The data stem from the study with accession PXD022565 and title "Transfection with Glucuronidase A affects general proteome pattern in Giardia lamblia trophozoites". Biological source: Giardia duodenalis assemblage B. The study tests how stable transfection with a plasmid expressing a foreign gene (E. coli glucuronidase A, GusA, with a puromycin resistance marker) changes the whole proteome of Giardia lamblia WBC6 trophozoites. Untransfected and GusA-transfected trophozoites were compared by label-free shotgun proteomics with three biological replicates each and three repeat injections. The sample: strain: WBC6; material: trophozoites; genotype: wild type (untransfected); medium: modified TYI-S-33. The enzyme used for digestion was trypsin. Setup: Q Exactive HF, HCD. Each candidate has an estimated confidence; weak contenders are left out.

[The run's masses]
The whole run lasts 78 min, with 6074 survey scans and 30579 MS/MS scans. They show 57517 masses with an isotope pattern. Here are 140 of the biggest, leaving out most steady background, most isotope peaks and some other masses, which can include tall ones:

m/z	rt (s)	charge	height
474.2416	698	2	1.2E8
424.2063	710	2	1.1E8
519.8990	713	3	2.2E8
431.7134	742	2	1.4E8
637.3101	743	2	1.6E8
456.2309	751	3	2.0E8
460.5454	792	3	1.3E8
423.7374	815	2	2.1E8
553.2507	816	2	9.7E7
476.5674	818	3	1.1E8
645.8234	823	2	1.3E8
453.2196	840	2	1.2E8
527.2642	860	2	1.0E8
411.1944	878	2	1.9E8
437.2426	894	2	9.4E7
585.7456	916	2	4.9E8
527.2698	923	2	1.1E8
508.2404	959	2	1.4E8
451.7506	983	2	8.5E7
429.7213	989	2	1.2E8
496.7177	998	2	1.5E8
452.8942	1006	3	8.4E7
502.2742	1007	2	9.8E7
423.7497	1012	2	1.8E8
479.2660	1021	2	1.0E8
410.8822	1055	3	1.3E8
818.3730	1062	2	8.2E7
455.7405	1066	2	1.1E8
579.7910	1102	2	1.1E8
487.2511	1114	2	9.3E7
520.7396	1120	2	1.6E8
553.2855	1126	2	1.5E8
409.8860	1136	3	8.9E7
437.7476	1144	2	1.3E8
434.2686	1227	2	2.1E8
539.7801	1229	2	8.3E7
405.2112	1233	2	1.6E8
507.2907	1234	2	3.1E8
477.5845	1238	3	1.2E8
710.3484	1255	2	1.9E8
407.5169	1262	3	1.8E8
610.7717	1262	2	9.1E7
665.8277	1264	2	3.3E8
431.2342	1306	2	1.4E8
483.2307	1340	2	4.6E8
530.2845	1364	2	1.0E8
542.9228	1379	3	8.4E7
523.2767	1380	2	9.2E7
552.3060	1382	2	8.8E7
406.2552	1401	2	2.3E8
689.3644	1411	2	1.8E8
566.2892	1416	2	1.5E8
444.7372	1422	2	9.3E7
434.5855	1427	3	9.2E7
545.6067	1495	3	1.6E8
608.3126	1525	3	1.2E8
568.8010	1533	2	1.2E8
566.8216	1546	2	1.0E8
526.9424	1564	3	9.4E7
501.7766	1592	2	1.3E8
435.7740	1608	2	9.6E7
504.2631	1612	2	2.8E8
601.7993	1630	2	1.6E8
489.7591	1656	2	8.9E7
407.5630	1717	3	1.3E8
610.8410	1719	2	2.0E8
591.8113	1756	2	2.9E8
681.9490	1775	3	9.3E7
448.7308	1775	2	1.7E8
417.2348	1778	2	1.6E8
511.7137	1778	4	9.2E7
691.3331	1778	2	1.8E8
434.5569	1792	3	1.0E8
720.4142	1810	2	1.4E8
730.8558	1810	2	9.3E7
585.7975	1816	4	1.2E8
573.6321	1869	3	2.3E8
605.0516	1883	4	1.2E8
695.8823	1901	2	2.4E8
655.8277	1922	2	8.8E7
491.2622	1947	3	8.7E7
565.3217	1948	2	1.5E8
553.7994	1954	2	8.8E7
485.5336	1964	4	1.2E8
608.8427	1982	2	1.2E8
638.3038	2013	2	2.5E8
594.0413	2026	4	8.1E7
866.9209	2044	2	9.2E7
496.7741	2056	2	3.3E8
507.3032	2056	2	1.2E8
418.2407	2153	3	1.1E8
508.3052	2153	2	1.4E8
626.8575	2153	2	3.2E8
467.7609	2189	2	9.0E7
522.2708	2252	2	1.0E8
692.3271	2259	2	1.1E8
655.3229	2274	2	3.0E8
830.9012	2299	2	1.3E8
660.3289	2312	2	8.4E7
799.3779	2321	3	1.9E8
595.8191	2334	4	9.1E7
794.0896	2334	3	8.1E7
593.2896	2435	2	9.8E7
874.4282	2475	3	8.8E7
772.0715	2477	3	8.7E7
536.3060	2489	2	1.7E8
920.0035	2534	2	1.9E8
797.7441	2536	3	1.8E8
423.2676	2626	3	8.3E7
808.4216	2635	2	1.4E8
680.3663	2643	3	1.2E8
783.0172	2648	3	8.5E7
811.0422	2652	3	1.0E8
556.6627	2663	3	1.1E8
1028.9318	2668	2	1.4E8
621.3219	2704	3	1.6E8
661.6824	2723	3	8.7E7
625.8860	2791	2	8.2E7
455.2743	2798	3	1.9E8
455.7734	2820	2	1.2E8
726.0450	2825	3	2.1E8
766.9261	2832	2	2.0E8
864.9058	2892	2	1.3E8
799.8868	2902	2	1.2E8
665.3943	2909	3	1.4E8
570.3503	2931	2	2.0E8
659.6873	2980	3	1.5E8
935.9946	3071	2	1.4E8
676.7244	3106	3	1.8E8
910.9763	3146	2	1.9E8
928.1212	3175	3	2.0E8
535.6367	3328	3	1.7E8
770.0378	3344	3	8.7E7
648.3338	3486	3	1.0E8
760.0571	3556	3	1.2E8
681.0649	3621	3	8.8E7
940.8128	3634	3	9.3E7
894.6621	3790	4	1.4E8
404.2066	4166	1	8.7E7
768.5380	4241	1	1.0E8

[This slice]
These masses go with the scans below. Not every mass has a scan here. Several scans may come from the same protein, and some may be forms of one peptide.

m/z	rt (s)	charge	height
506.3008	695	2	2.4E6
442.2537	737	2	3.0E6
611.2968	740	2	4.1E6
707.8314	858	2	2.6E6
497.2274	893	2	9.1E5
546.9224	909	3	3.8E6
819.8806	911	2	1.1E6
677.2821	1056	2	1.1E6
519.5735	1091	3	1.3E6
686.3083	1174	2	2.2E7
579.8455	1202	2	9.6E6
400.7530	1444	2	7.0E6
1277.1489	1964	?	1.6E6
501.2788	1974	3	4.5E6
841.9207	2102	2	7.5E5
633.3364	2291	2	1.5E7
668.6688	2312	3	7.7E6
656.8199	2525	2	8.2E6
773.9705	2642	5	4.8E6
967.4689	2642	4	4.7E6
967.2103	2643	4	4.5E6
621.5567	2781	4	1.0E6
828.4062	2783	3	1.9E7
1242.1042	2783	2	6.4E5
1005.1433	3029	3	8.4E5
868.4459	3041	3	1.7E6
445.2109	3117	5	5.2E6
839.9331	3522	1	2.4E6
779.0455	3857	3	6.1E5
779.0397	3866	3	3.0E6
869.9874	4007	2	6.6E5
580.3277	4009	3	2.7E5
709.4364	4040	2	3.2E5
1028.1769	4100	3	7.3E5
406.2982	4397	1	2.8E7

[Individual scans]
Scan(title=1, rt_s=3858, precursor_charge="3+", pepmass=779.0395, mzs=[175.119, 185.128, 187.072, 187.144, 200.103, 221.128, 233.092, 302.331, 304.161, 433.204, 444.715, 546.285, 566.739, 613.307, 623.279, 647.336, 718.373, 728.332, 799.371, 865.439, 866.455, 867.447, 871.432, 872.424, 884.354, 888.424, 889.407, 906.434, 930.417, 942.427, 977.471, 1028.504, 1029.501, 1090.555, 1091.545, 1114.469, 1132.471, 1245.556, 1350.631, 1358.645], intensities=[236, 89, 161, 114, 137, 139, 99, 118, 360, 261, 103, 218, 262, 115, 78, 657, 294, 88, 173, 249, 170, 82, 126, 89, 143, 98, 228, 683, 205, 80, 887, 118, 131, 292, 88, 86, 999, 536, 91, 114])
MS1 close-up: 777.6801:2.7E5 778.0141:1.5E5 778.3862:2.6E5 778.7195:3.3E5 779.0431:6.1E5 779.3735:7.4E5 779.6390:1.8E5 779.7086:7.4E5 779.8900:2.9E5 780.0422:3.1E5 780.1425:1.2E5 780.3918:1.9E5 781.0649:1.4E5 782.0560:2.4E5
Match: TFNLHDAMSDILAQMTLEER (prob. 99%)
Matched peaks: {"175.119": "y1", "185.128": "int. LA", "187.072": "int. DA", "200.103": "int. AQ", "221.128": "a2", "304.161": "y2", "433.204": "y3", "444.715": "y7-H2O^2", "546.285": "y4", "566.739": "b10^2", "613.307": "b5", "623.279": "b11^2", "647.336": "y5", "728.332": "b6", "799.371": "b7", "888.424": "y7-H2O", "889.407": "y7-NH3", "906.434": "y7", "930.417": "b8", "977.471": "y8", "1090.555": "y9", "1114.469": "b10-H2O", "1132.471": "b10", "1245.556": "b11", "1358.645": "b12"}

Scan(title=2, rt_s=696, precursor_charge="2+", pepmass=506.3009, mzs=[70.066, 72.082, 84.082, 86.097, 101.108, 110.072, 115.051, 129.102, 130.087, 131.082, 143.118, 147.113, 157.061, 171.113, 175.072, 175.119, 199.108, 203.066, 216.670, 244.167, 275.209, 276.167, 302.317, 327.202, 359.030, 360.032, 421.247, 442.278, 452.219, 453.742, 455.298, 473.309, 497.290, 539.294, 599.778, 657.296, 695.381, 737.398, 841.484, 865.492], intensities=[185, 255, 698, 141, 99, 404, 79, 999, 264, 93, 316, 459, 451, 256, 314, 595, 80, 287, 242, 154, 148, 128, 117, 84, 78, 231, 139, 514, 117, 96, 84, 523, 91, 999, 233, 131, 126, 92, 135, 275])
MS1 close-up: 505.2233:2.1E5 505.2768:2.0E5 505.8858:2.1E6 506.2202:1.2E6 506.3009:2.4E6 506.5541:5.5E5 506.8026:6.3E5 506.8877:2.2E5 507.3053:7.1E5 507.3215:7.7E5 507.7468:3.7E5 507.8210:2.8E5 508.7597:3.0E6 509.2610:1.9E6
Match: VAPRDPTKK (prob. 99%)
Matched peaks: {"70.066": "imm. P", "72.082": "imm. V", "84.082": "imm. K-NH3", "101.108": "imm. K", "129.102": "y1-H2O", "130.087": "y1-NH3", "143.118": "a2", "147.113": "y1", "171.113": "b2", "275.209": "y2", "327.202": "int. PTK", "421.247": "y7^2", "455.298": "y4-H2O", "473.309": "y4", "497.290": "precursor-H2O^2", "539.294": "b5", "695.381": "int. PRDPTK", "737.398": "b7", "841.484": "y7", "865.492": "b8"}

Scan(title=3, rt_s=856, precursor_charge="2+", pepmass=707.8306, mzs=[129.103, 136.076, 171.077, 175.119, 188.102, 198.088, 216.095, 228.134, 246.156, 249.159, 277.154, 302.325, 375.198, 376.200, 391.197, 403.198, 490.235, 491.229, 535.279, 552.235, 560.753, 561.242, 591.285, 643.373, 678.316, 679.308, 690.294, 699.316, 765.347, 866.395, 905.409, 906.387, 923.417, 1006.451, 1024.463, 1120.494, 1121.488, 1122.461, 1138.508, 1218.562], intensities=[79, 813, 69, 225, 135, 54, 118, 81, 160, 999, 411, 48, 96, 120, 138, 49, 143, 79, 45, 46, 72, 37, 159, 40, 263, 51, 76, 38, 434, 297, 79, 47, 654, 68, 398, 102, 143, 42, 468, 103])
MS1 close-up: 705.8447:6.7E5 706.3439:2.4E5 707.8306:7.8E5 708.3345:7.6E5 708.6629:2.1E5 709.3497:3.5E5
Match: YLNTGTSSTSNNR (prob. 99%)
Matched peaks: {"136.076": "imm. Y", "175.119": "y1", "228.134": "int. LN", "249.159": "a2", "277.154": "b2", "391.197": "b3", "490.235": "y4", "560.753": "y11-H2O^2", "561.242": "y11-NH3^2", "591.285": "y5", "678.316": "y6", "699.316": "precursor-NH3^2", "765.347": "y7", "866.395": "y8", "905.409": "y9-H2O", "906.387": "y9-NH3", "923.417": "y9", "1006.451": "y10-H2O", "1024.463": "y10", "1120.494": "y11-H2O", "1121.488": "y11-NH3", "1138.508": "y11"}

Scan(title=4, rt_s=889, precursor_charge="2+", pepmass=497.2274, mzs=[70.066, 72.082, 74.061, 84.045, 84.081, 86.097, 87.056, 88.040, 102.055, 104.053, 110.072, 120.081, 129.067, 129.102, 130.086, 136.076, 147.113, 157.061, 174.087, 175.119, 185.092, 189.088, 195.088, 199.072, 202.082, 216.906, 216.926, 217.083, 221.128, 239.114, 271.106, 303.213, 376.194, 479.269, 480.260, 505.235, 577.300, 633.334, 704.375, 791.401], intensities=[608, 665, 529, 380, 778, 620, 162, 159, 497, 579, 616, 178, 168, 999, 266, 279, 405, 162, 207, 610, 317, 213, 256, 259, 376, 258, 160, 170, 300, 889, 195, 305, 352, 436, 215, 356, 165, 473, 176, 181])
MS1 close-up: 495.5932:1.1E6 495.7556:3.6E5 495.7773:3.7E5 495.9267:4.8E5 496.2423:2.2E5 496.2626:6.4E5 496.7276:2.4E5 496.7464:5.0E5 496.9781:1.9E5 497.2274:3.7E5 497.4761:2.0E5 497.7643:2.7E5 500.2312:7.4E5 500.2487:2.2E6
Match: DTAESDLSR (prob. 55%); alternatively another sequence or form (prob. 45%)
Matched peaks: {"74.061": "imm. T", "84.045": "imm. E-H2O", "86.097": "imm. L/I", "88.040": "a1", "102.055": "imm. E", "175.119": "y1", "189.088": "a2", "199.072": "b2-H2O", "217.083": "b2", "577.300": "y5"}

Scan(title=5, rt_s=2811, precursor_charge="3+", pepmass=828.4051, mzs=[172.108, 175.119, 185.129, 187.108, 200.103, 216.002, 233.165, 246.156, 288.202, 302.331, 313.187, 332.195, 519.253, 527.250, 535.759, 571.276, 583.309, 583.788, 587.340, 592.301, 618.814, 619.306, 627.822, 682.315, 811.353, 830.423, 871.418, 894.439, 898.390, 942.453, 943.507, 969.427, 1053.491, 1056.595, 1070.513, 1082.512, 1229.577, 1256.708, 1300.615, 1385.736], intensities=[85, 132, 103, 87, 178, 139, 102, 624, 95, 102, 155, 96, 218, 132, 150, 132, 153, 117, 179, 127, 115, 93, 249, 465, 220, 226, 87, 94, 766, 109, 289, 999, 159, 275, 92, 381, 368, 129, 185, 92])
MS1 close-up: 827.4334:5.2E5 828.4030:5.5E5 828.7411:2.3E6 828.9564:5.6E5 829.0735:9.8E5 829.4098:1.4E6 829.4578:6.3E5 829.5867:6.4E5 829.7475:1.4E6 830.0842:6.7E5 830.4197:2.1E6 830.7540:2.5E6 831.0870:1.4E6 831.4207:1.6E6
Match: QAIDAKDEAQIAFIASEYSADAR (prob. 99%)
Matched peaks: {"172.108": "a2", "175.119": "y1", "185.129": "int. AI", "200.103": "b2", "246.156": "y2", "313.187": "b3", "332.195": "int. IAF", "519.253": "y5", "527.250": "b10-NH3^2", "535.759": "b10^2", "583.788": "b11-NH3^2", "592.301": "b11^2", "618.814": "b12-H2O^2", "619.306": "b12-NH3^2", "627.822": "b12^2", "682.315": "y6", "811.353": "y7", "871.418": "b8", "898.390": "y8", "942.453": "b9", "969.427": "y9", "1053.491": "b10-NH3", "1070.513": "b10", "1082.512": "y10", "1229.577": "y11", "1300.615": "y12"}

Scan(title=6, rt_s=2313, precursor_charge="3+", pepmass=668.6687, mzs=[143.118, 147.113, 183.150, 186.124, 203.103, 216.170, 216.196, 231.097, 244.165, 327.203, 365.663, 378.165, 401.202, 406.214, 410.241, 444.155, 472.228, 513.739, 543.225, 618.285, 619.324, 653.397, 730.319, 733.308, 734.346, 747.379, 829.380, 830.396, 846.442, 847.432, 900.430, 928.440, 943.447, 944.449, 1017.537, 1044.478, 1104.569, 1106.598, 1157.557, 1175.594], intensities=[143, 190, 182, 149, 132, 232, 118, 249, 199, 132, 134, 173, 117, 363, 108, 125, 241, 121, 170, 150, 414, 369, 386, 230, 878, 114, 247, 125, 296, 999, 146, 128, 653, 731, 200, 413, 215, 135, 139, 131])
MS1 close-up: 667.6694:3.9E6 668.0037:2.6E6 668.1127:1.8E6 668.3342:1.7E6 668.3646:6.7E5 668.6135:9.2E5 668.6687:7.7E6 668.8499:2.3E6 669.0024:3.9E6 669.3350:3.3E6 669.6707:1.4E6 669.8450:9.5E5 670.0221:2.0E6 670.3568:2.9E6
Match: TGKPC[Carbamidomethyl]DAVASGILDNVC[Carbamidomethyl]VK (prob. 99%)
Matched peaks: {"147.113": "y1", "186.124": "int. GK", "365.663": "b7^2", "406.214": "y3", "444.155": "int. PC[Carbamidomethyl]DA", "513.739": "b11-H2O^2", "543.225": "int. PC[Carbamidomethyl]DAV", "619.324": "y5", "730.319": "b7", "734.346": "y6", "829.380": "b8", "830.396": "y7-NH3", "847.432": "y7", "900.430": "b9", "943.447": "y18-NH3^2", "1017.537": "y9", "1044.478": "b11", "1104.569": "y10", "1157.557": "b12", "1175.594": "y11"}

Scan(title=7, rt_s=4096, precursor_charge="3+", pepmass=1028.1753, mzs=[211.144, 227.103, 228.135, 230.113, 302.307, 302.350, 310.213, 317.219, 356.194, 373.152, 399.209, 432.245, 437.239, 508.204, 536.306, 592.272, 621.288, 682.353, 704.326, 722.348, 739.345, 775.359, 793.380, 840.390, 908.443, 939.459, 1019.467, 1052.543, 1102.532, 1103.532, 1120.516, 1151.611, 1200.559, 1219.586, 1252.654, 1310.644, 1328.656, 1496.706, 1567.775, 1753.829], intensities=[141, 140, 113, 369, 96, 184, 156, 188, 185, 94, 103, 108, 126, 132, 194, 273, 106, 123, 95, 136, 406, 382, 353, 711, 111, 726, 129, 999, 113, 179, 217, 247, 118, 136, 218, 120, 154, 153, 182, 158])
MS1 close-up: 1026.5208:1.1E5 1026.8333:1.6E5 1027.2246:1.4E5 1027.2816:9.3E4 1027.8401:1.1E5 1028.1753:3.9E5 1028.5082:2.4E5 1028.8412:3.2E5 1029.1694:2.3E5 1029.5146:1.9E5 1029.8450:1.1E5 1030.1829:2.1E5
Match: TQYDLTAPEPLVWADETVIVTFC[Carbamidomethyl]DGIK picked at isotope +1 (prob. 99%)
Matched peaks: {"211.144": "int. PL", "227.103": "int. PE", "230.113": "b2", "310.213": "int. PLV", "317.219": "y3", "373.152": "int. WAD", "432.245": "y4", "437.239": "int. PEPL", "508.204": "b4", "536.306": "int. PEPLV", "592.272": "y5", "621.288": "b5", "682.353": "y12-H2O^2", "704.326": "b6-H2O", "739.345": "y6", "775.359": "b7-H2O", "793.380": "b7", "840.390": "y7", "939.459": "y8", "1019.467": "b9", "1052.543": "y9", "1151.611": "y10", "1252.654": "y11", "1310.644": "b12-H2O", "1328.656": "b12", "1567.775": "y14", "1753.829": "y15"}

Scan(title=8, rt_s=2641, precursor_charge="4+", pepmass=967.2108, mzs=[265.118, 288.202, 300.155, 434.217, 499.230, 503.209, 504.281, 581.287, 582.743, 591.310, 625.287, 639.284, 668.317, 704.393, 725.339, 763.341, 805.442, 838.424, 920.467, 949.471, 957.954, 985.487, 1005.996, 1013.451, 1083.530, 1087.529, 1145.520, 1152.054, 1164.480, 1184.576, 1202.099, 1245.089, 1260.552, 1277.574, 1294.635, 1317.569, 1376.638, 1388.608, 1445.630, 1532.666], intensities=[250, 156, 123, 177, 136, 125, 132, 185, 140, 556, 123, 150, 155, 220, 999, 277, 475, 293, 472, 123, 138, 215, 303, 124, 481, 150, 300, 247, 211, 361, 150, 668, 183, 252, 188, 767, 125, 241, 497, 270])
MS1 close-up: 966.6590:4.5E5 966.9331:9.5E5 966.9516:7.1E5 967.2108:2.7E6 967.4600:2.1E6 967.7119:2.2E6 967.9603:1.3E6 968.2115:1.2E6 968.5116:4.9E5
Match: YTPTHYPSGC[Carbamidomethyl]LVSVEYPHHVDQLTYDTLSSEIR picked at isotope +1 (prob. 99%)
Matched peaks: {"265.118": "b2", "288.202": "y2", "300.155": "int. TPT", "499.230": "int. PTHY", "504.281": "y4", "582.743": "b10^2", "591.310": "y5", "639.284": "b11^2", "704.393": "y6", "763.341": "b6", "805.442": "y7", "920.467": "y8", "1005.996": "y17^2", "1083.530": "y9", "1087.529": "y18^2", "1152.054": "y19^2", "1164.480": "b10", "1184.576": "y10", "1245.089": "y21^2", "1294.635": "y22^2", "1376.638": "b12"}

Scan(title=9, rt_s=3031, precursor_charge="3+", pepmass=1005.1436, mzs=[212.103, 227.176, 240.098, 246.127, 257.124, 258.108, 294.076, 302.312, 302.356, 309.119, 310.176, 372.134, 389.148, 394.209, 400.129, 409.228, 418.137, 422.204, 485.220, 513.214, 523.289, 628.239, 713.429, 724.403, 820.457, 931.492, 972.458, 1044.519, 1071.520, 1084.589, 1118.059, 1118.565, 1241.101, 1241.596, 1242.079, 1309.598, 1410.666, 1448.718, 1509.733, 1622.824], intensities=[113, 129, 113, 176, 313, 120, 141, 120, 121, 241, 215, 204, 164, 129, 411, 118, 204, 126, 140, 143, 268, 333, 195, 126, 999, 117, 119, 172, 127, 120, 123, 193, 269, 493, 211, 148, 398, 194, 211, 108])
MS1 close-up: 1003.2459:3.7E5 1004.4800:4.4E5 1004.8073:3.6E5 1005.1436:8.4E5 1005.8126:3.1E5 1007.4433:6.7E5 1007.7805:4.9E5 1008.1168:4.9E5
Match: no reliable match

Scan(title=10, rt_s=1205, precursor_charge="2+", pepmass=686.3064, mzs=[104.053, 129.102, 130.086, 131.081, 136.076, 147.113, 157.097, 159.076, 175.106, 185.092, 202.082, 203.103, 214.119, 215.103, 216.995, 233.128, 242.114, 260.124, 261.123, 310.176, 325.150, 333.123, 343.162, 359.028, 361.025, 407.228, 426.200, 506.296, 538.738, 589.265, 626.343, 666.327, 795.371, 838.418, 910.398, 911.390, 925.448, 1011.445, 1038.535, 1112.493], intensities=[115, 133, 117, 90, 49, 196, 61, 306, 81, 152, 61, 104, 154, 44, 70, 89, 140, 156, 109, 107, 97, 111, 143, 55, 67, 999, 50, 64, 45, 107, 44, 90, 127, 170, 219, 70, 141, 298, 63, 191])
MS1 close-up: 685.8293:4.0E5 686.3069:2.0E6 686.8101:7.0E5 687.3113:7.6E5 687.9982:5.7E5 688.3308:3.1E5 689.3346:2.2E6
Match: TGTTTDEC[Carbamidomethyl]VPYK (prob. 99%)
Matched peaks: {"129.102": "y1-H2O", "130.086": "y1-NH3", "131.081": "a2", "136.076": "imm. Y", "147.113": "y1", "159.076": "b2", "175.106": "int. TT-CO", "185.092": "int. TT-H2O", "203.103": "int. TT", "233.128": "int. PY-CO", "242.114": "b3-H2O", "260.124": "b3", "261.123": "int. PY", "310.176": "y2", "343.162": "b4-H2O", "407.228": "y3", "506.296": "y4", "666.327": "y5", "795.371": "y6", "910.398": "y7", "1011.445": "y8", "1112.493": "y9"}

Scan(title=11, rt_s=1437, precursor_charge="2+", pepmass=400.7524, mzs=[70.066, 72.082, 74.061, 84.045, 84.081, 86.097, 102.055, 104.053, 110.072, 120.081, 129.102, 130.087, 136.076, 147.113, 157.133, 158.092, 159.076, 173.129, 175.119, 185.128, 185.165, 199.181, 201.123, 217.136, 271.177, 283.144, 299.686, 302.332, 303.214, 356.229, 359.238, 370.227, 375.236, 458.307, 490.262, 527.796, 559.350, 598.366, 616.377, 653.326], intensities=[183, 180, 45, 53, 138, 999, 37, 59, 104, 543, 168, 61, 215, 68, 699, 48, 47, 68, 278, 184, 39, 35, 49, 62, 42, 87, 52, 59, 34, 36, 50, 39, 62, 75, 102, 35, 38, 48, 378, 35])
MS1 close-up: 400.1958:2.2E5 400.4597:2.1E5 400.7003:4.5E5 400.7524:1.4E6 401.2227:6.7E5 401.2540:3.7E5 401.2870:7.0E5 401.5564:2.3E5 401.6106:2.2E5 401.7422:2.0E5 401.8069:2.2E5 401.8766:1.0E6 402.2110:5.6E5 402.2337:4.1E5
Match: ALGTVAIR (prob. 99%)
Matched peaks: {"72.082": "imm. V", "74.061": "imm. T", "86.097": "imm. L/I", "157.133": "a2", "158.092": "y1-NH3", "159.076": "int. GT", "173.129": "int. TV-CO", "175.119": "y1", "185.128": "b2", "201.123": "int. TV", "271.177": "y2-NH3", "299.686": "y6-H2O^2", "356.229": "y7-H2O^2", "359.238": "y3", "458.307": "y4", "559.350": "y5", "598.366": "y6-H2O", "616.377": "y6"}

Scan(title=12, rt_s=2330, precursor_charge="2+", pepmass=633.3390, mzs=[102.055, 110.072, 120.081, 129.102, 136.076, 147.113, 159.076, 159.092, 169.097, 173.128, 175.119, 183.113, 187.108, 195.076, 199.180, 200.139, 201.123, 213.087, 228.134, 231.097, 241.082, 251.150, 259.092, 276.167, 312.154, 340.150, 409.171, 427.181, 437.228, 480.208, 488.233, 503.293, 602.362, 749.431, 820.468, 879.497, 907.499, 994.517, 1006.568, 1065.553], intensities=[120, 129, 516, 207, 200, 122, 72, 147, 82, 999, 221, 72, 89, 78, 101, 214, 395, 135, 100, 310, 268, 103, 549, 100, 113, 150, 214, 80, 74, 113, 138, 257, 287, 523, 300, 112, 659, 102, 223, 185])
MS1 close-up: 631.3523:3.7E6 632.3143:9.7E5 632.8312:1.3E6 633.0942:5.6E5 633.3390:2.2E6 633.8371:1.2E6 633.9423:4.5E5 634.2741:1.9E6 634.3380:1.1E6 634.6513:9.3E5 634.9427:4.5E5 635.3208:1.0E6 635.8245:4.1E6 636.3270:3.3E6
Match: SIADGGAFSTLVK (prob. 90%)
Matched peaks: {"120.081": "imm. F", "129.102": "y1-H2O", "147.113": "y1", "173.128": "a2", "183.113": "b2-H2O", "201.123": "b2", "879.497": "y9", "994.517": "y10", "1065.553": "y11"}
Further peaks fit a co-eluting peptide: EEVSAFVNLTR, charge 2, m/z 632.83; its peaks: y1 175.119, b2 259.092, y2 276.167, y4 503.293, y5 602.362, y6 749.431, y7 820.468, y8 907.499, y9 1006.568

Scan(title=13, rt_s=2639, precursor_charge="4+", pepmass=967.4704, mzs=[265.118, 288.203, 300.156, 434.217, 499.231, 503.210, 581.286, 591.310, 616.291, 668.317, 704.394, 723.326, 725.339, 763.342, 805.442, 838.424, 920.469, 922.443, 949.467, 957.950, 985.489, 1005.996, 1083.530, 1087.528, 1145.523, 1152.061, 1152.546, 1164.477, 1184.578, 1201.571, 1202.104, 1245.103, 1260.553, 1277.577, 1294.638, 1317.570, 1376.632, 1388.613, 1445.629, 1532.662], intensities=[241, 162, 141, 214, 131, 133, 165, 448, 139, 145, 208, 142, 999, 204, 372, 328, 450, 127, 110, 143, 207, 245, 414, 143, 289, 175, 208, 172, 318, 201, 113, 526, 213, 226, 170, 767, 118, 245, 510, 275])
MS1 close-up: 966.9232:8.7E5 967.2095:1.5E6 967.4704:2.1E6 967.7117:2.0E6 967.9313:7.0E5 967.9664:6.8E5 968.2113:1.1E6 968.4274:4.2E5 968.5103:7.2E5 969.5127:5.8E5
Match: YTPTHYPSGC[Carbamidomethyl]LVSVEYPHHVDQLTYDTLSSEIR picked at isotope +2 (prob. 90%)
Matched peaks: {"265.118": "b2", "288.203": "y2", "300.156": "int. TPT", "499.231": "int. PTHY", "591.310": "y5", "704.394": "y6", "723.326": "b13-H2O^2", "763.342": "b6", "805.442": "y7", "920.469": "y8", "1005.996": "y17^2", "1083.530": "y9", "1087.528": "y18^2", "1152.061": "y19^2", "1164.477": "b10", "1184.578": "y10", "1245.103": "y21^2", "1294.638": "y22^2", "1376.632": "b12"}

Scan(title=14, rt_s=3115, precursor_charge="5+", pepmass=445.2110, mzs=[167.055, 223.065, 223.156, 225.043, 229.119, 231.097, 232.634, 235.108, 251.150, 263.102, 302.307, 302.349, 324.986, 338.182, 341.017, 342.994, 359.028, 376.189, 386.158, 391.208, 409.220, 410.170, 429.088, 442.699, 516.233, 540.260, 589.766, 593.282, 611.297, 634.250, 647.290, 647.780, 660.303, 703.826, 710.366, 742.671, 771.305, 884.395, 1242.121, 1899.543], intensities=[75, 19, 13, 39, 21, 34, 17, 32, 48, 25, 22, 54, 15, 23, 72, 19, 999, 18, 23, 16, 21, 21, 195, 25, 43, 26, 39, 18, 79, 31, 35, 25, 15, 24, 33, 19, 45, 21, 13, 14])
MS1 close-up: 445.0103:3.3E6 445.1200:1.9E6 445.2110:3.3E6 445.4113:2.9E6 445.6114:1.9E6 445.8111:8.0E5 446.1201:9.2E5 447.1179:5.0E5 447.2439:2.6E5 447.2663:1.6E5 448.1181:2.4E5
Match: none found

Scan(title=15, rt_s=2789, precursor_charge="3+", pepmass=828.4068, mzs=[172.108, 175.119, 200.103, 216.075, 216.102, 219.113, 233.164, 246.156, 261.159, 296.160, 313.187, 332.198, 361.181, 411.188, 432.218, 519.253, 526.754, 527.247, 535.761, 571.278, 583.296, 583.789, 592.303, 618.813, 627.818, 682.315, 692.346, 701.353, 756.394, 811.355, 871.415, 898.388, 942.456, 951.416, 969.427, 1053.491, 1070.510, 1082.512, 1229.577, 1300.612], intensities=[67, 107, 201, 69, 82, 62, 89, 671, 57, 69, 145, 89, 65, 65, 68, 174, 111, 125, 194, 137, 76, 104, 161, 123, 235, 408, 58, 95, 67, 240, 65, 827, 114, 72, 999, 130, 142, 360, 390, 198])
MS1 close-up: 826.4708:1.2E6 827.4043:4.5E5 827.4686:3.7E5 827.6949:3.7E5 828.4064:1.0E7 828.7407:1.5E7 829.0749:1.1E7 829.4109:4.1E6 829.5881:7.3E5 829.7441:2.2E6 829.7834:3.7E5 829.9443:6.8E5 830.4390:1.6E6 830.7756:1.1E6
The same precursor as scan 5 and at about the same time. Recurring here: scan 5's y5, y6, y7, y8, y9, y10, y11 and y12.
Match: QAIDAKDEAQIAFIASEYSADAR (prob. 99%)
Matched peaks: {"172.108": "a2", "175.119": "y1", "200.103": "b2", "219.113": "int. AF", "233.164": "int. FI-CO", "246.156": "y2", "261.159": "int. FI", "296.160": "b3-NH3", "313.187": "b3", "332.198": "int. IAF", "361.181": "y3", "411.188": "b4-NH3", "432.218": "y4", "519.253": "y5", "526.754": "b10-H2O^2", "527.247": "b10-NH3^2", "535.761": "b10^2", "583.296": "b11-H2O^2", "583.789": "b11-NH3^2", "592.303": "b11^2", "618.813": "b12-H2O^2", "627.818": "b12^2", "682.315": "y6", "692.346": "b13-H2O^2", "701.353": "b13^2", "811.355": "y7", "871.415": "b8", "898.388": "y8", "942.456": "b9", "951.416": "y9-H2O", "969.427": "y9", "1053.491": "b10-NH3", "1070.510": "b10", "1082.512": "y10", "1229.577": "y11", "1300.612": "y12"}

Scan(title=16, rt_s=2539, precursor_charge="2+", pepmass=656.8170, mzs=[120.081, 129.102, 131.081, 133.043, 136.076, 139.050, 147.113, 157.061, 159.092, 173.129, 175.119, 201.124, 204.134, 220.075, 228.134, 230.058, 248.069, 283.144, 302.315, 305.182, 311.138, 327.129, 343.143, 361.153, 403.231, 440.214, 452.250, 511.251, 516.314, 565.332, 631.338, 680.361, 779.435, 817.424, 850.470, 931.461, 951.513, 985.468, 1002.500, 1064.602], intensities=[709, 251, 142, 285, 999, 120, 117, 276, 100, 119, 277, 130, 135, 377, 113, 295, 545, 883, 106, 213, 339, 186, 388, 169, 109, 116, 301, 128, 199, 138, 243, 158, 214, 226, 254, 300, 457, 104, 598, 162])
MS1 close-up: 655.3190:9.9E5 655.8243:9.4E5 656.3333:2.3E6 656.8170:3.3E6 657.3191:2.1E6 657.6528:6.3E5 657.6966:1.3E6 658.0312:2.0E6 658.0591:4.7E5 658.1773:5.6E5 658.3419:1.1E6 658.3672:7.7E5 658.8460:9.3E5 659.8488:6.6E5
Match: YFANWDIVER (prob. 99%)
Matched peaks: {"120.081": "imm. F", "136.076": "imm. Y", "159.092": "imm. W", "175.119": "y1", "283.144": "a2", "311.138": "b2", "403.231": "y3", "516.314": "y4", "631.338": "y5", "817.424": "y6", "931.461": "y7", "985.468": "y8-NH3", "1002.500": "y8"}
Further peaks fit a co-eluting peptide: C[Carbamidomethyl]SITAVDIFTGK, charge 2, m/z 656.33; its peaks: y1 147.113, y2 204.134, b2 248.069, y3 305.182, b3 361.153, y4 452.250, y5 565.332, y6 680.361, y7 779.435, y8 850.470, y9 951.513, y10 1064.602

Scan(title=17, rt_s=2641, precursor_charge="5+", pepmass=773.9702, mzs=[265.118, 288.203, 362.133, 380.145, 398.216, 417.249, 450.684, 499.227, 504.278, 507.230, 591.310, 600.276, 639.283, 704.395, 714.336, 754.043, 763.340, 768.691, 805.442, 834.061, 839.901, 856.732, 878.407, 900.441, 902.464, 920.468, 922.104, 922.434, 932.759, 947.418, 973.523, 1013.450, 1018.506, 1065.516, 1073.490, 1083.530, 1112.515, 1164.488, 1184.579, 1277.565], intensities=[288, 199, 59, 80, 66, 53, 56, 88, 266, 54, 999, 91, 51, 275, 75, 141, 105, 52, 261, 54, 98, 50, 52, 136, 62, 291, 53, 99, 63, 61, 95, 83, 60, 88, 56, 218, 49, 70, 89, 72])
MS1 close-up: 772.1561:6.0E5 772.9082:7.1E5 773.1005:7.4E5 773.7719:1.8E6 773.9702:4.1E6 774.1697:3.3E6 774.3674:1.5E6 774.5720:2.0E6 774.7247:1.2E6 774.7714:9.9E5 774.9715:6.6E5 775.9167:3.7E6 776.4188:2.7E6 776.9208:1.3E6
Match: YTPTHYPSGC[Carbamidomethyl]LVSVEYPHHVDQLTYDTLSSEIR picked at isotope +1 (prob. 98%)
Matched peaks: {"265.118": "b2", "288.203": "y2", "362.133": "int. TYD-H2O", "380.145": "int. TYD", "417.249": "y3", "499.227": "int. PTHY", "504.278": "y4", "591.310": "y5", "600.276": "b5", "639.283": "b11^2", "704.395": "y6", "714.336": "int. PHHVDQ", "763.340": "b6", "805.442": "y7", "856.732": "b22^3", "902.464": "y8-H2O", "920.468": "y8", "947.418": "b8", "1065.516": "y9-H2O", "1083.530": "y9", "1164.488": "b10", "1184.579": "y10", "1277.565": "b11"}

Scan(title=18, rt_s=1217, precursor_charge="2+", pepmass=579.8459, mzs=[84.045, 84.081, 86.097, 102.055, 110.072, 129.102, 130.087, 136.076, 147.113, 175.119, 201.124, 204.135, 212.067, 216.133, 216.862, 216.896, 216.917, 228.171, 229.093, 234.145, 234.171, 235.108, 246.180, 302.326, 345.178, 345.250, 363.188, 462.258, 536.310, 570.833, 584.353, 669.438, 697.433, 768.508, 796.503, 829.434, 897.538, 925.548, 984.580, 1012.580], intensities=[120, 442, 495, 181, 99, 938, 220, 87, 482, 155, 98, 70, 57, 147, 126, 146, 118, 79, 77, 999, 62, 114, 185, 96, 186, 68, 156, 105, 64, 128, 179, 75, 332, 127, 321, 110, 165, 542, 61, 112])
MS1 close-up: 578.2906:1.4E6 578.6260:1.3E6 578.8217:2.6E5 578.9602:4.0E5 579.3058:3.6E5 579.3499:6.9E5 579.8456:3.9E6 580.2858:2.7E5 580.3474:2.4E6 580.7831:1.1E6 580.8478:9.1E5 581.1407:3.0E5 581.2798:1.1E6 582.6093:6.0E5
Match: RLQSVIVESK (prob. 99%)
Matched peaks: {"84.045": "imm. E-H2O", "84.081": "imm. K-NH3", "86.097": "imm. L/I", "102.055": "imm. E", "129.102": "y1-H2O", "130.087": "y1-NH3", "147.113": "y1", "216.133": "y2-H2O", "234.145": "y2", "345.178": "y3-H2O", "363.188": "y3", "462.258": "y4", "584.353": "b5", "669.438": "a6", "697.433": "b6", "768.508": "a7", "796.503": "b7", "925.548": "b8", "984.580": "y9-H2O", "1012.580": "b9"}

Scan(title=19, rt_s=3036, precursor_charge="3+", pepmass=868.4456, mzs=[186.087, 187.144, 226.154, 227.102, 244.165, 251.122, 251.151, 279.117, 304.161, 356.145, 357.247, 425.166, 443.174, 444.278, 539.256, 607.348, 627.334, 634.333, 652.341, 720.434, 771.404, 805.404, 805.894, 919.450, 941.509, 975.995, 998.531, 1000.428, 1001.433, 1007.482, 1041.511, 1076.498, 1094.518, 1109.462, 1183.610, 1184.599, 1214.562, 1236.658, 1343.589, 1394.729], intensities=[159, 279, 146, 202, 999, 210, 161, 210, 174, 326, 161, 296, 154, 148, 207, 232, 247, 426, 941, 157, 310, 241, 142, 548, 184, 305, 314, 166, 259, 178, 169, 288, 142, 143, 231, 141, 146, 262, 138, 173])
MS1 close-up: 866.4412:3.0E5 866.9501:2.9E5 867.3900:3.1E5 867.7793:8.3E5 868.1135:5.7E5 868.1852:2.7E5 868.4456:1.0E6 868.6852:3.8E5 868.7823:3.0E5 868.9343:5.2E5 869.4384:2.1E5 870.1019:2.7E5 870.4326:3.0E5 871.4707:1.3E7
Match: HISNSLPEESLSAGSMQLIYSIPK picked at isotope +2 (prob. 99%)
Protein: Uncharacterized protein (QR46_0568, A0A132NZ72)
Matched peaks: {"226.154": "y2-H2O", "227.102": "int. PE", "244.165": "y2", "251.151": "b2", "356.145": "int. PEE", "357.247": "y3", "443.174": "int. PEES", "444.278": "y4", "539.256": "b5", "607.348": "y5", "634.333": "b6-H2O", "652.341": "b6", "720.434": "y6", "1007.482": "b9", "1076.498": "b10-H2O", "1094.518": "b10", "1236.658": "y11", "1394.729": "y13"}

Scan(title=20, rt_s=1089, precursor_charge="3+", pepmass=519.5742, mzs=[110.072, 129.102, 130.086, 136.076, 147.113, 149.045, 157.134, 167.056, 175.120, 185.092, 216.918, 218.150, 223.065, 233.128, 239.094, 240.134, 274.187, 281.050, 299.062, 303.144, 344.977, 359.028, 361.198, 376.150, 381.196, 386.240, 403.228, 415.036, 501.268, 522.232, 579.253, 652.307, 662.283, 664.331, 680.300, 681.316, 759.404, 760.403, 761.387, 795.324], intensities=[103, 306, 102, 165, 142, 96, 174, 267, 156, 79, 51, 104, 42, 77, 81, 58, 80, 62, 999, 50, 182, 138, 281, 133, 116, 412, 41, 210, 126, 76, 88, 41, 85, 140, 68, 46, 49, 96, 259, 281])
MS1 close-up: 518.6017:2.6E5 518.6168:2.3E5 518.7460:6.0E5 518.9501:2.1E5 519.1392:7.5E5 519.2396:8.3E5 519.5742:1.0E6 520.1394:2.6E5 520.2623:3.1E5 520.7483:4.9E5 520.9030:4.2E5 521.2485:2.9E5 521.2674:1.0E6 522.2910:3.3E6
Match: YRSDGTDPYDPAAK picked at isotope +1 (prob. 99%)
Matched peaks: {"129.102": "y1-H2O", "130.086": "y1-NH3", "136.076": "imm. Y", "147.113": "y1", "218.150": "y2", "240.134": "int. PAA", "303.144": "b2-NH3", "376.150": "int. DPY", "381.196": "y7^2", "386.240": "y4", "501.268": "y5", "522.232": "b4", "579.253": "b5", "652.307": "a6", "664.331": "y6", "680.300": "b6", "761.387": "y7", "795.324": "b7"}

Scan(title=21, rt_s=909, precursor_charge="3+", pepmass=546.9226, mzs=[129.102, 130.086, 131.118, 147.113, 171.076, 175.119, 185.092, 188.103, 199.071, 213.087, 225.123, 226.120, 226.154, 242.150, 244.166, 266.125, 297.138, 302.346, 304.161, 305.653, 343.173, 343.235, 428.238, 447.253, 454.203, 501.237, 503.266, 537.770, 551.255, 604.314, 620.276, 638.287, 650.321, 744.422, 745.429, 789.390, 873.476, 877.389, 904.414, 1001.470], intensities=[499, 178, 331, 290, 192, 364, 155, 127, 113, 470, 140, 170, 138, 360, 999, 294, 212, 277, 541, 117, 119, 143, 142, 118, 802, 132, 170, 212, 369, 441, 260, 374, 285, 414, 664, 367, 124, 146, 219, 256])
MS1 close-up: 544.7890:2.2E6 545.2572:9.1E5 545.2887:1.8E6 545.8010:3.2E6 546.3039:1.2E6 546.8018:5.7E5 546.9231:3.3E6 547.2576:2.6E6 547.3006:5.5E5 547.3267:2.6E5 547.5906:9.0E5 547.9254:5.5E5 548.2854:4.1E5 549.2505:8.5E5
Match: STHQPSPDGQTC[Carbamidomethyl]VPK (prob. 99%)
Matched peaks: {"129.102": "y1-H2O", "130.086": "y1-NH3", "147.113": "y1", "171.076": "b2-H2O", "185.092": "int. PS", "213.087": "int. PD", "226.120": "int. QP", "226.154": "y2-H2O", "244.166": "y2", "266.125": "int. HQ", "343.235": "y3", "454.203": "b4", "501.237": "y9^2", "503.266": "y4", "551.255": "b5", "604.314": "y5", "620.276": "b6-H2O", "638.287": "b6", "789.390": "y7", "904.414": "y8", "1001.470": "y9"}

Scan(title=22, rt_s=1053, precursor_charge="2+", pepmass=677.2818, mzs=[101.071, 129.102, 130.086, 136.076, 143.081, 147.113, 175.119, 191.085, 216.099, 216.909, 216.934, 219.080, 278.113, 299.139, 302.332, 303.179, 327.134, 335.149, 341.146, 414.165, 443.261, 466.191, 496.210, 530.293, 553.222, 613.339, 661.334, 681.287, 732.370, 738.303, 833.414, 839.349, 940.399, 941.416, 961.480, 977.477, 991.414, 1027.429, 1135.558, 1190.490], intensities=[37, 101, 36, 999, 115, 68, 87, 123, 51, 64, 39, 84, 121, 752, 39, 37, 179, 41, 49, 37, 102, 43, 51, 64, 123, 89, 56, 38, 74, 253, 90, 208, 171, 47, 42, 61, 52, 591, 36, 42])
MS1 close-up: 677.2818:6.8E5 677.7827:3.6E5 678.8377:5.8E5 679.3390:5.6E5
Match: YYSTTGQSMC[Carbamidomethyl]R (prob. 99%)
Protein: Uncharacterized protein (QR46_0568, A0A132NZ72)
Matched peaks: {"101.071": "imm. Q", "136.076": "imm. Y", "175.119": "y1", "191.085": "int. SM-CO", "216.099": "int. QS", "219.080": "int. SM", "299.139": "a2", "327.134": "b2", "335.149": "y2", "341.146": "y5^2", "414.165": "b3", "466.191": "y3", "553.222": "y4", "681.287": "y5", "738.303": "y6", "839.349": "y7", "940.399": "y8", "1027.429": "y9", "1190.490": "y10"}

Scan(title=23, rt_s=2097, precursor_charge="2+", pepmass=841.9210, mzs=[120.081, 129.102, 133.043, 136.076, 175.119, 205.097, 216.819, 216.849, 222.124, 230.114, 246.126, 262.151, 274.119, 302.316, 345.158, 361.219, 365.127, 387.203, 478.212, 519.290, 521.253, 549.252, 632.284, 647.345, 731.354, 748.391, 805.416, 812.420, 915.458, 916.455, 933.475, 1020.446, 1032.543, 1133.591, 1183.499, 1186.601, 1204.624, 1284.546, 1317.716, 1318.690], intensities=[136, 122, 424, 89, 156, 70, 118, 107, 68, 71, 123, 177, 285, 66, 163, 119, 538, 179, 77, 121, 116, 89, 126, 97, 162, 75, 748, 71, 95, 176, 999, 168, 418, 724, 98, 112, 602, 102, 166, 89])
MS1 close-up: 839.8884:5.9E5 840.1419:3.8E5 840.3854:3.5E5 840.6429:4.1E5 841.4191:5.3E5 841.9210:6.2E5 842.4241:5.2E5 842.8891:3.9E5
Match: GFC[Carbamidomethyl]LATVQGTQSAVSR picked at isotope +1 (prob. 99%)
Matched peaks: {"120.081": "imm. F", "133.043": "imm. C(cam)", "175.119": "y1", "205.097": "b2", "230.114": "int. TQ", "246.126": "int. C[Carbamidomethyl]L-CO", "262.151": "y2", "274.119": "int. C[Carbamidomethyl]L", "345.158": "int. C[Carbamidomethyl]LA", "361.219": "y3", "365.127": "b3", "478.212": "b4", "519.290": "y5", "521.253": "a5", "549.252": "b5", "632.284": "b6-H2O", "647.345": "y6", "731.354": "b7-H2O", "748.391": "y7", "805.416": "y8", "915.458": "y9-H2O", "916.455": "y9-NH3", "933.475": "y9", "1032.543": "y10", "1133.591": "y11", "1204.624": "y12", "1317.716": "y13"}

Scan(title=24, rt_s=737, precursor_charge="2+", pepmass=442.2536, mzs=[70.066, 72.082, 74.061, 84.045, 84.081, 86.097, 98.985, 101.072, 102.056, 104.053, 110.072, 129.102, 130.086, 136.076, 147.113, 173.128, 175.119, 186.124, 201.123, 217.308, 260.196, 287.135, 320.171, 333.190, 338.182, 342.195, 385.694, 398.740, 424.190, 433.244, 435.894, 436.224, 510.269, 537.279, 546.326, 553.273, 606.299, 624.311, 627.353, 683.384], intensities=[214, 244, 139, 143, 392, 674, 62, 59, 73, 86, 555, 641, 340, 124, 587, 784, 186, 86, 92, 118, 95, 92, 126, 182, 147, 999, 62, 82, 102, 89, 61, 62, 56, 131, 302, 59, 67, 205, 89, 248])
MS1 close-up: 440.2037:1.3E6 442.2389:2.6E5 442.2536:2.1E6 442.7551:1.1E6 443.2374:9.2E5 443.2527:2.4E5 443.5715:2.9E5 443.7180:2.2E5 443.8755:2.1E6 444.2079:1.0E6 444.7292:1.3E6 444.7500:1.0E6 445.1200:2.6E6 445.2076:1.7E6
Match: SLHSQAIK (prob. 99%)
Matched peaks: {"84.045": "imm. Q-NH3", "84.081": "imm. K-NH3", "86.097": "imm. L/I", "101.072": "imm. Q", "110.072": "imm. H", "129.102": "y1-H2O", "130.086": "y1-NH3", "147.113": "y1", "173.128": "a2", "201.123": "b2", "260.196": "y2", "287.135": "int. SQA", "320.171": "b3-H2O", "333.190": "y6-H2O^2", "338.182": "b3", "342.195": "y6^2", "398.740": "y7^2", "433.244": "precursor-H2O^2", "546.326": "y5", "553.273": "b5", "606.299": "b6-H2O", "624.311": "b6", "683.384": "y6"}

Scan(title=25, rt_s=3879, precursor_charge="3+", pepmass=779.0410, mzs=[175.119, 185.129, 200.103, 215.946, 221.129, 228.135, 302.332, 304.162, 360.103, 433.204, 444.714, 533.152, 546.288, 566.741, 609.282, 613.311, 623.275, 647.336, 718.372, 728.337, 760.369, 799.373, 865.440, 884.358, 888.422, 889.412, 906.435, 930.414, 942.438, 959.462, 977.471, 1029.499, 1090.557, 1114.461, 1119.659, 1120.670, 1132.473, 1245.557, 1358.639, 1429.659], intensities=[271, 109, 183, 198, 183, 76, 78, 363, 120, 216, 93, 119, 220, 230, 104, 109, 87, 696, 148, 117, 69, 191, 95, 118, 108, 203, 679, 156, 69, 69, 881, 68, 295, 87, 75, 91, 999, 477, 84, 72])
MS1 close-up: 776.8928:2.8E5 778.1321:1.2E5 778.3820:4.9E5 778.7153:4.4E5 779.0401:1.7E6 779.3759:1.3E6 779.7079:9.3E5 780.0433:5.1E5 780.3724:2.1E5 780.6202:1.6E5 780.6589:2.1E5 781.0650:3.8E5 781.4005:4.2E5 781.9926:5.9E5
Same precursor as scan 1 and at about the same time. Shared peaks include scan 1's y1, y2, y3, y4, y5, y7, y8 and y9.
Match: TFNLHDAMSDILAQMTLEER (prob. 99%)
Matched peaks: {"175.119": "y1", "185.129": "int. LA", "200.103": "int. AQ", "221.129": "a2", "228.135": "int. NL", "304.162": "y2", "433.204": "y3", "444.714": "y7-H2O^2", "546.288": "y4", "566.741": "b10^2", "613.311": "b5", "647.336": "y5", "728.337": "b6", "760.369": "y6-H2O", "799.373": "b7", "888.422": "y7-H2O", "889.412": "y7-NH3", "906.435": "y7", "930.414": "b8", "959.462": "y8-H2O", "977.471": "y8", "1090.557": "y9", "1114.461": "b10-H2O", "1132.473": "b10", "1245.557": "b11", "1358.639": "b12"}

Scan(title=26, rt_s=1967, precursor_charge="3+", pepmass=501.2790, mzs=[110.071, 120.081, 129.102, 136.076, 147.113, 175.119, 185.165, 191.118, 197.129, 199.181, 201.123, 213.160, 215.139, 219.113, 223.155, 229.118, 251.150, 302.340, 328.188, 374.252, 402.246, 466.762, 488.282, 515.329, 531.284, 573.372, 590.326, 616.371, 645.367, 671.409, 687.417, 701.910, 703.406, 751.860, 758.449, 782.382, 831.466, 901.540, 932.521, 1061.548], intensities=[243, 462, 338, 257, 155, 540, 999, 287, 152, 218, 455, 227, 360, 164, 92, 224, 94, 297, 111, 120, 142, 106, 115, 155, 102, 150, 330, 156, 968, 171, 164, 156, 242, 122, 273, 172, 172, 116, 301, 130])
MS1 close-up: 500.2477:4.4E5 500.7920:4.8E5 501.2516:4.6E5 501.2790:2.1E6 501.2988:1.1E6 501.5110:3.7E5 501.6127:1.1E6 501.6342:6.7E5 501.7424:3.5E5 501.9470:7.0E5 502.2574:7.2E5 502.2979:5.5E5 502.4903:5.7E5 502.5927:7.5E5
Match: IVDLETQLTDAKR (prob. 99%)
Matched peaks: {"175.119": "y1", "185.165": "a2", "213.160": "b2", "328.188": "b3", "374.252": "y3", "466.762": "y8^2", "531.284": "y9^2", "590.326": "y5", "703.406": "y6", "782.382": "b7-NH3", "831.466": "y7", "932.521": "y8", "1061.548": "y9"}

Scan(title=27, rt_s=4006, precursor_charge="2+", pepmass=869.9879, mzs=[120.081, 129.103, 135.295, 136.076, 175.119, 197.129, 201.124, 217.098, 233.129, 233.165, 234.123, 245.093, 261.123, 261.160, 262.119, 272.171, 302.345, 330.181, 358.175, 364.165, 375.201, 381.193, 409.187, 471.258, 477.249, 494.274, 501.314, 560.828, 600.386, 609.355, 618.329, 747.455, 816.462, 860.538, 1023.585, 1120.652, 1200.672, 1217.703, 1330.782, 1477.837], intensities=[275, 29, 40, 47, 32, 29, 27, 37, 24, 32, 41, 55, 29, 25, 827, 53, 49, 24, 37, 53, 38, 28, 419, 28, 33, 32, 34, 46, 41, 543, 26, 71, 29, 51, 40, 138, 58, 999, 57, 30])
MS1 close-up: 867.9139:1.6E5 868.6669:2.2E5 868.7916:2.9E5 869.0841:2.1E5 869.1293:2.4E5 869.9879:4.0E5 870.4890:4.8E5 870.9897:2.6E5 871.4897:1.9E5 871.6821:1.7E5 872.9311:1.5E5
Match: FNFLPPYLFVVINR (prob. 99%)
Matched peaks: {"120.081": "imm. F", "136.076": "imm. Y", "175.119": "y1", "233.129": "int. PY-CO", "233.165": "int. FL-CO", "234.123": "a2", "245.093": "b2-NH3", "261.123": "int. PY", "261.160": "int. FL", "262.119": "b2", "358.175": "int. PPY", "375.201": "int. NFL", "381.193": "a3", "409.187": "b3", "471.258": "int. LPPY", "501.314": "y4", "560.828": "y9^2", "600.386": "y5", "609.355": "y10^2", "618.329": "int. PPYLF", "747.455": "y6", "860.538": "y7", "1120.652": "y9", "1200.672": "y10-NH3", "1217.703": "y10", "1330.782": "y11"}

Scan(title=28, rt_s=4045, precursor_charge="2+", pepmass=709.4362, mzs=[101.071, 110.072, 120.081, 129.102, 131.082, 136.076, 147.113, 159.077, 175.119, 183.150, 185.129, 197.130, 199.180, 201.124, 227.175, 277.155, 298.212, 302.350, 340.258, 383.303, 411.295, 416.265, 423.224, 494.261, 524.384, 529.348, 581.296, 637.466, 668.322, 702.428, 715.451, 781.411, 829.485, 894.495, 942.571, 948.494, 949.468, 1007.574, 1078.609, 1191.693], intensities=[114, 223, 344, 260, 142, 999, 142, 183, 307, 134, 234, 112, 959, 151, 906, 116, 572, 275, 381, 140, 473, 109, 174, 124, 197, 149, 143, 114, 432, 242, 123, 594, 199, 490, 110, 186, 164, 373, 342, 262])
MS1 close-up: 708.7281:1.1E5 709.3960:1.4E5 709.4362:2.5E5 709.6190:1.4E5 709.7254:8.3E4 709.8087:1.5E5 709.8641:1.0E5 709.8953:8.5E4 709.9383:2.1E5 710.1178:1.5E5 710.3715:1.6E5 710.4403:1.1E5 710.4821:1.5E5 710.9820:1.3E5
Match: LLLALILSSAFEK (prob. 99%)
Matched peaks: {"120.081": "imm. F", "129.102": "y1-H2O", "131.082": "int. SA-CO", "147.113": "y1", "159.077": "int. SA", "185.129": "int. LA", "199.180": "a2", "201.124": "int. LS", "227.175": "b2", "298.212": "int. LLA", "340.258": "b3", "383.303": "a4", "411.295": "b4", "423.224": "y3", "494.261": "y4", "524.384": "b5", "581.296": "y5", "637.466": "b6", "668.322": "y6", "781.411": "y7", "894.495": "y8", "1007.574": "y9", "1078.609": "y10", "1191.693": "y11"}

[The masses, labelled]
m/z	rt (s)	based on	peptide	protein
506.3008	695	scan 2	VAPRDPTKK	-
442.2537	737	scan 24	SLHSQAIK	-
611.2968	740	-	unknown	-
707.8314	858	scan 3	YLNTGTSSTSNNR	-
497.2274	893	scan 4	DTAESDLSR (uncertain)	-
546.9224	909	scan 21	STHQPSPDGQTC[Carbamidomethyl]VPK	-
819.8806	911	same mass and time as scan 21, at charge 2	STHQPSPDGQTC[Carbamidomethyl]VPK	-
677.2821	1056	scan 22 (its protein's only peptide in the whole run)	YYSTTGQSMC[Carbamidomethyl]R	Uncharacterized protein (A0A132NZ72) (rests on one peptide)
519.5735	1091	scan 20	YRSDGTDPYDPAAK picked at isotope +1	-
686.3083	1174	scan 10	TGTTTDEC[Carbamidomethyl]VPYK	-
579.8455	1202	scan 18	RLQSVIVESK	-
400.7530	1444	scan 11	ALGTVAIR	-
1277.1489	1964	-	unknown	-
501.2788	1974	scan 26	IVDLETQLTDAKR	-
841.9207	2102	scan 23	GFC[Carbamidomethyl]LATVQGTQSAVSR picked at isotope +1	-
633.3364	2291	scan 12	SIADGGAFSTLVK	-
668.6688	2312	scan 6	TGKPC[Carbamidomethyl]DAVASGILDNVC[Carbamidomethyl]VK	-
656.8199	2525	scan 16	YFANWDIVER	-
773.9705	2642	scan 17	YTPTHYPSGC[Carbamidomethyl]LVSVEYPHHVDQLTYDTLSSEIR picked at isotope +1	-
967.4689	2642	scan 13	YTPTHYPSGC[Carbamidomethyl]LVSVEYPHHVDQLTYDTLSSEIR picked at isotope +2	-
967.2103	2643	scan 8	YTPTHYPSGC[Carbamidomethyl]LVSVEYPHHVDQLTYDTLSSEIR picked at isotope +1	-
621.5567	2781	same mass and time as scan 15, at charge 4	QAIDAKDEAQIAFIASEYSADAR	-
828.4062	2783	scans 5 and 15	QAIDAKDEAQIAFIASEYSADAR	-
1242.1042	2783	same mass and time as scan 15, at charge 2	QAIDAKDEAQIAFIASEYSADAR	-
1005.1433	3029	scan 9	unknown	-
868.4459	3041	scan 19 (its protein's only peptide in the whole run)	HISNSLPEESLSAGSMQLIYSIPK picked at isotope +2	Uncharacterized protein (A0A132NZ72) (rests on one peptide)
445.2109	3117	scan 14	unknown	-
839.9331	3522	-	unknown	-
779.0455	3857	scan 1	TFNLHDAMSDILAQMTLEER	-
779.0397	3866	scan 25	TFNLHDAMSDILAQMTLEER	-
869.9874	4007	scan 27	FNFLPPYLFVVINR	-
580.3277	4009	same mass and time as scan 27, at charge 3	FNFLPPYLFVVINR	-
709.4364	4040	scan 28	LLLALILSSAFEK	-
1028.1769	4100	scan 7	TQYDLTAPEPLVWADETVIVTFC[Carbamidomethyl]DGIK picked at isotope +1	-
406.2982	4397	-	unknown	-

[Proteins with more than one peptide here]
- Scans 19 and 22: 2 peptides of Uncharacterized protein (QR46_0568, A0A132NZ72). These scans cover residues 220-243 and 254-264 of its 555 residues.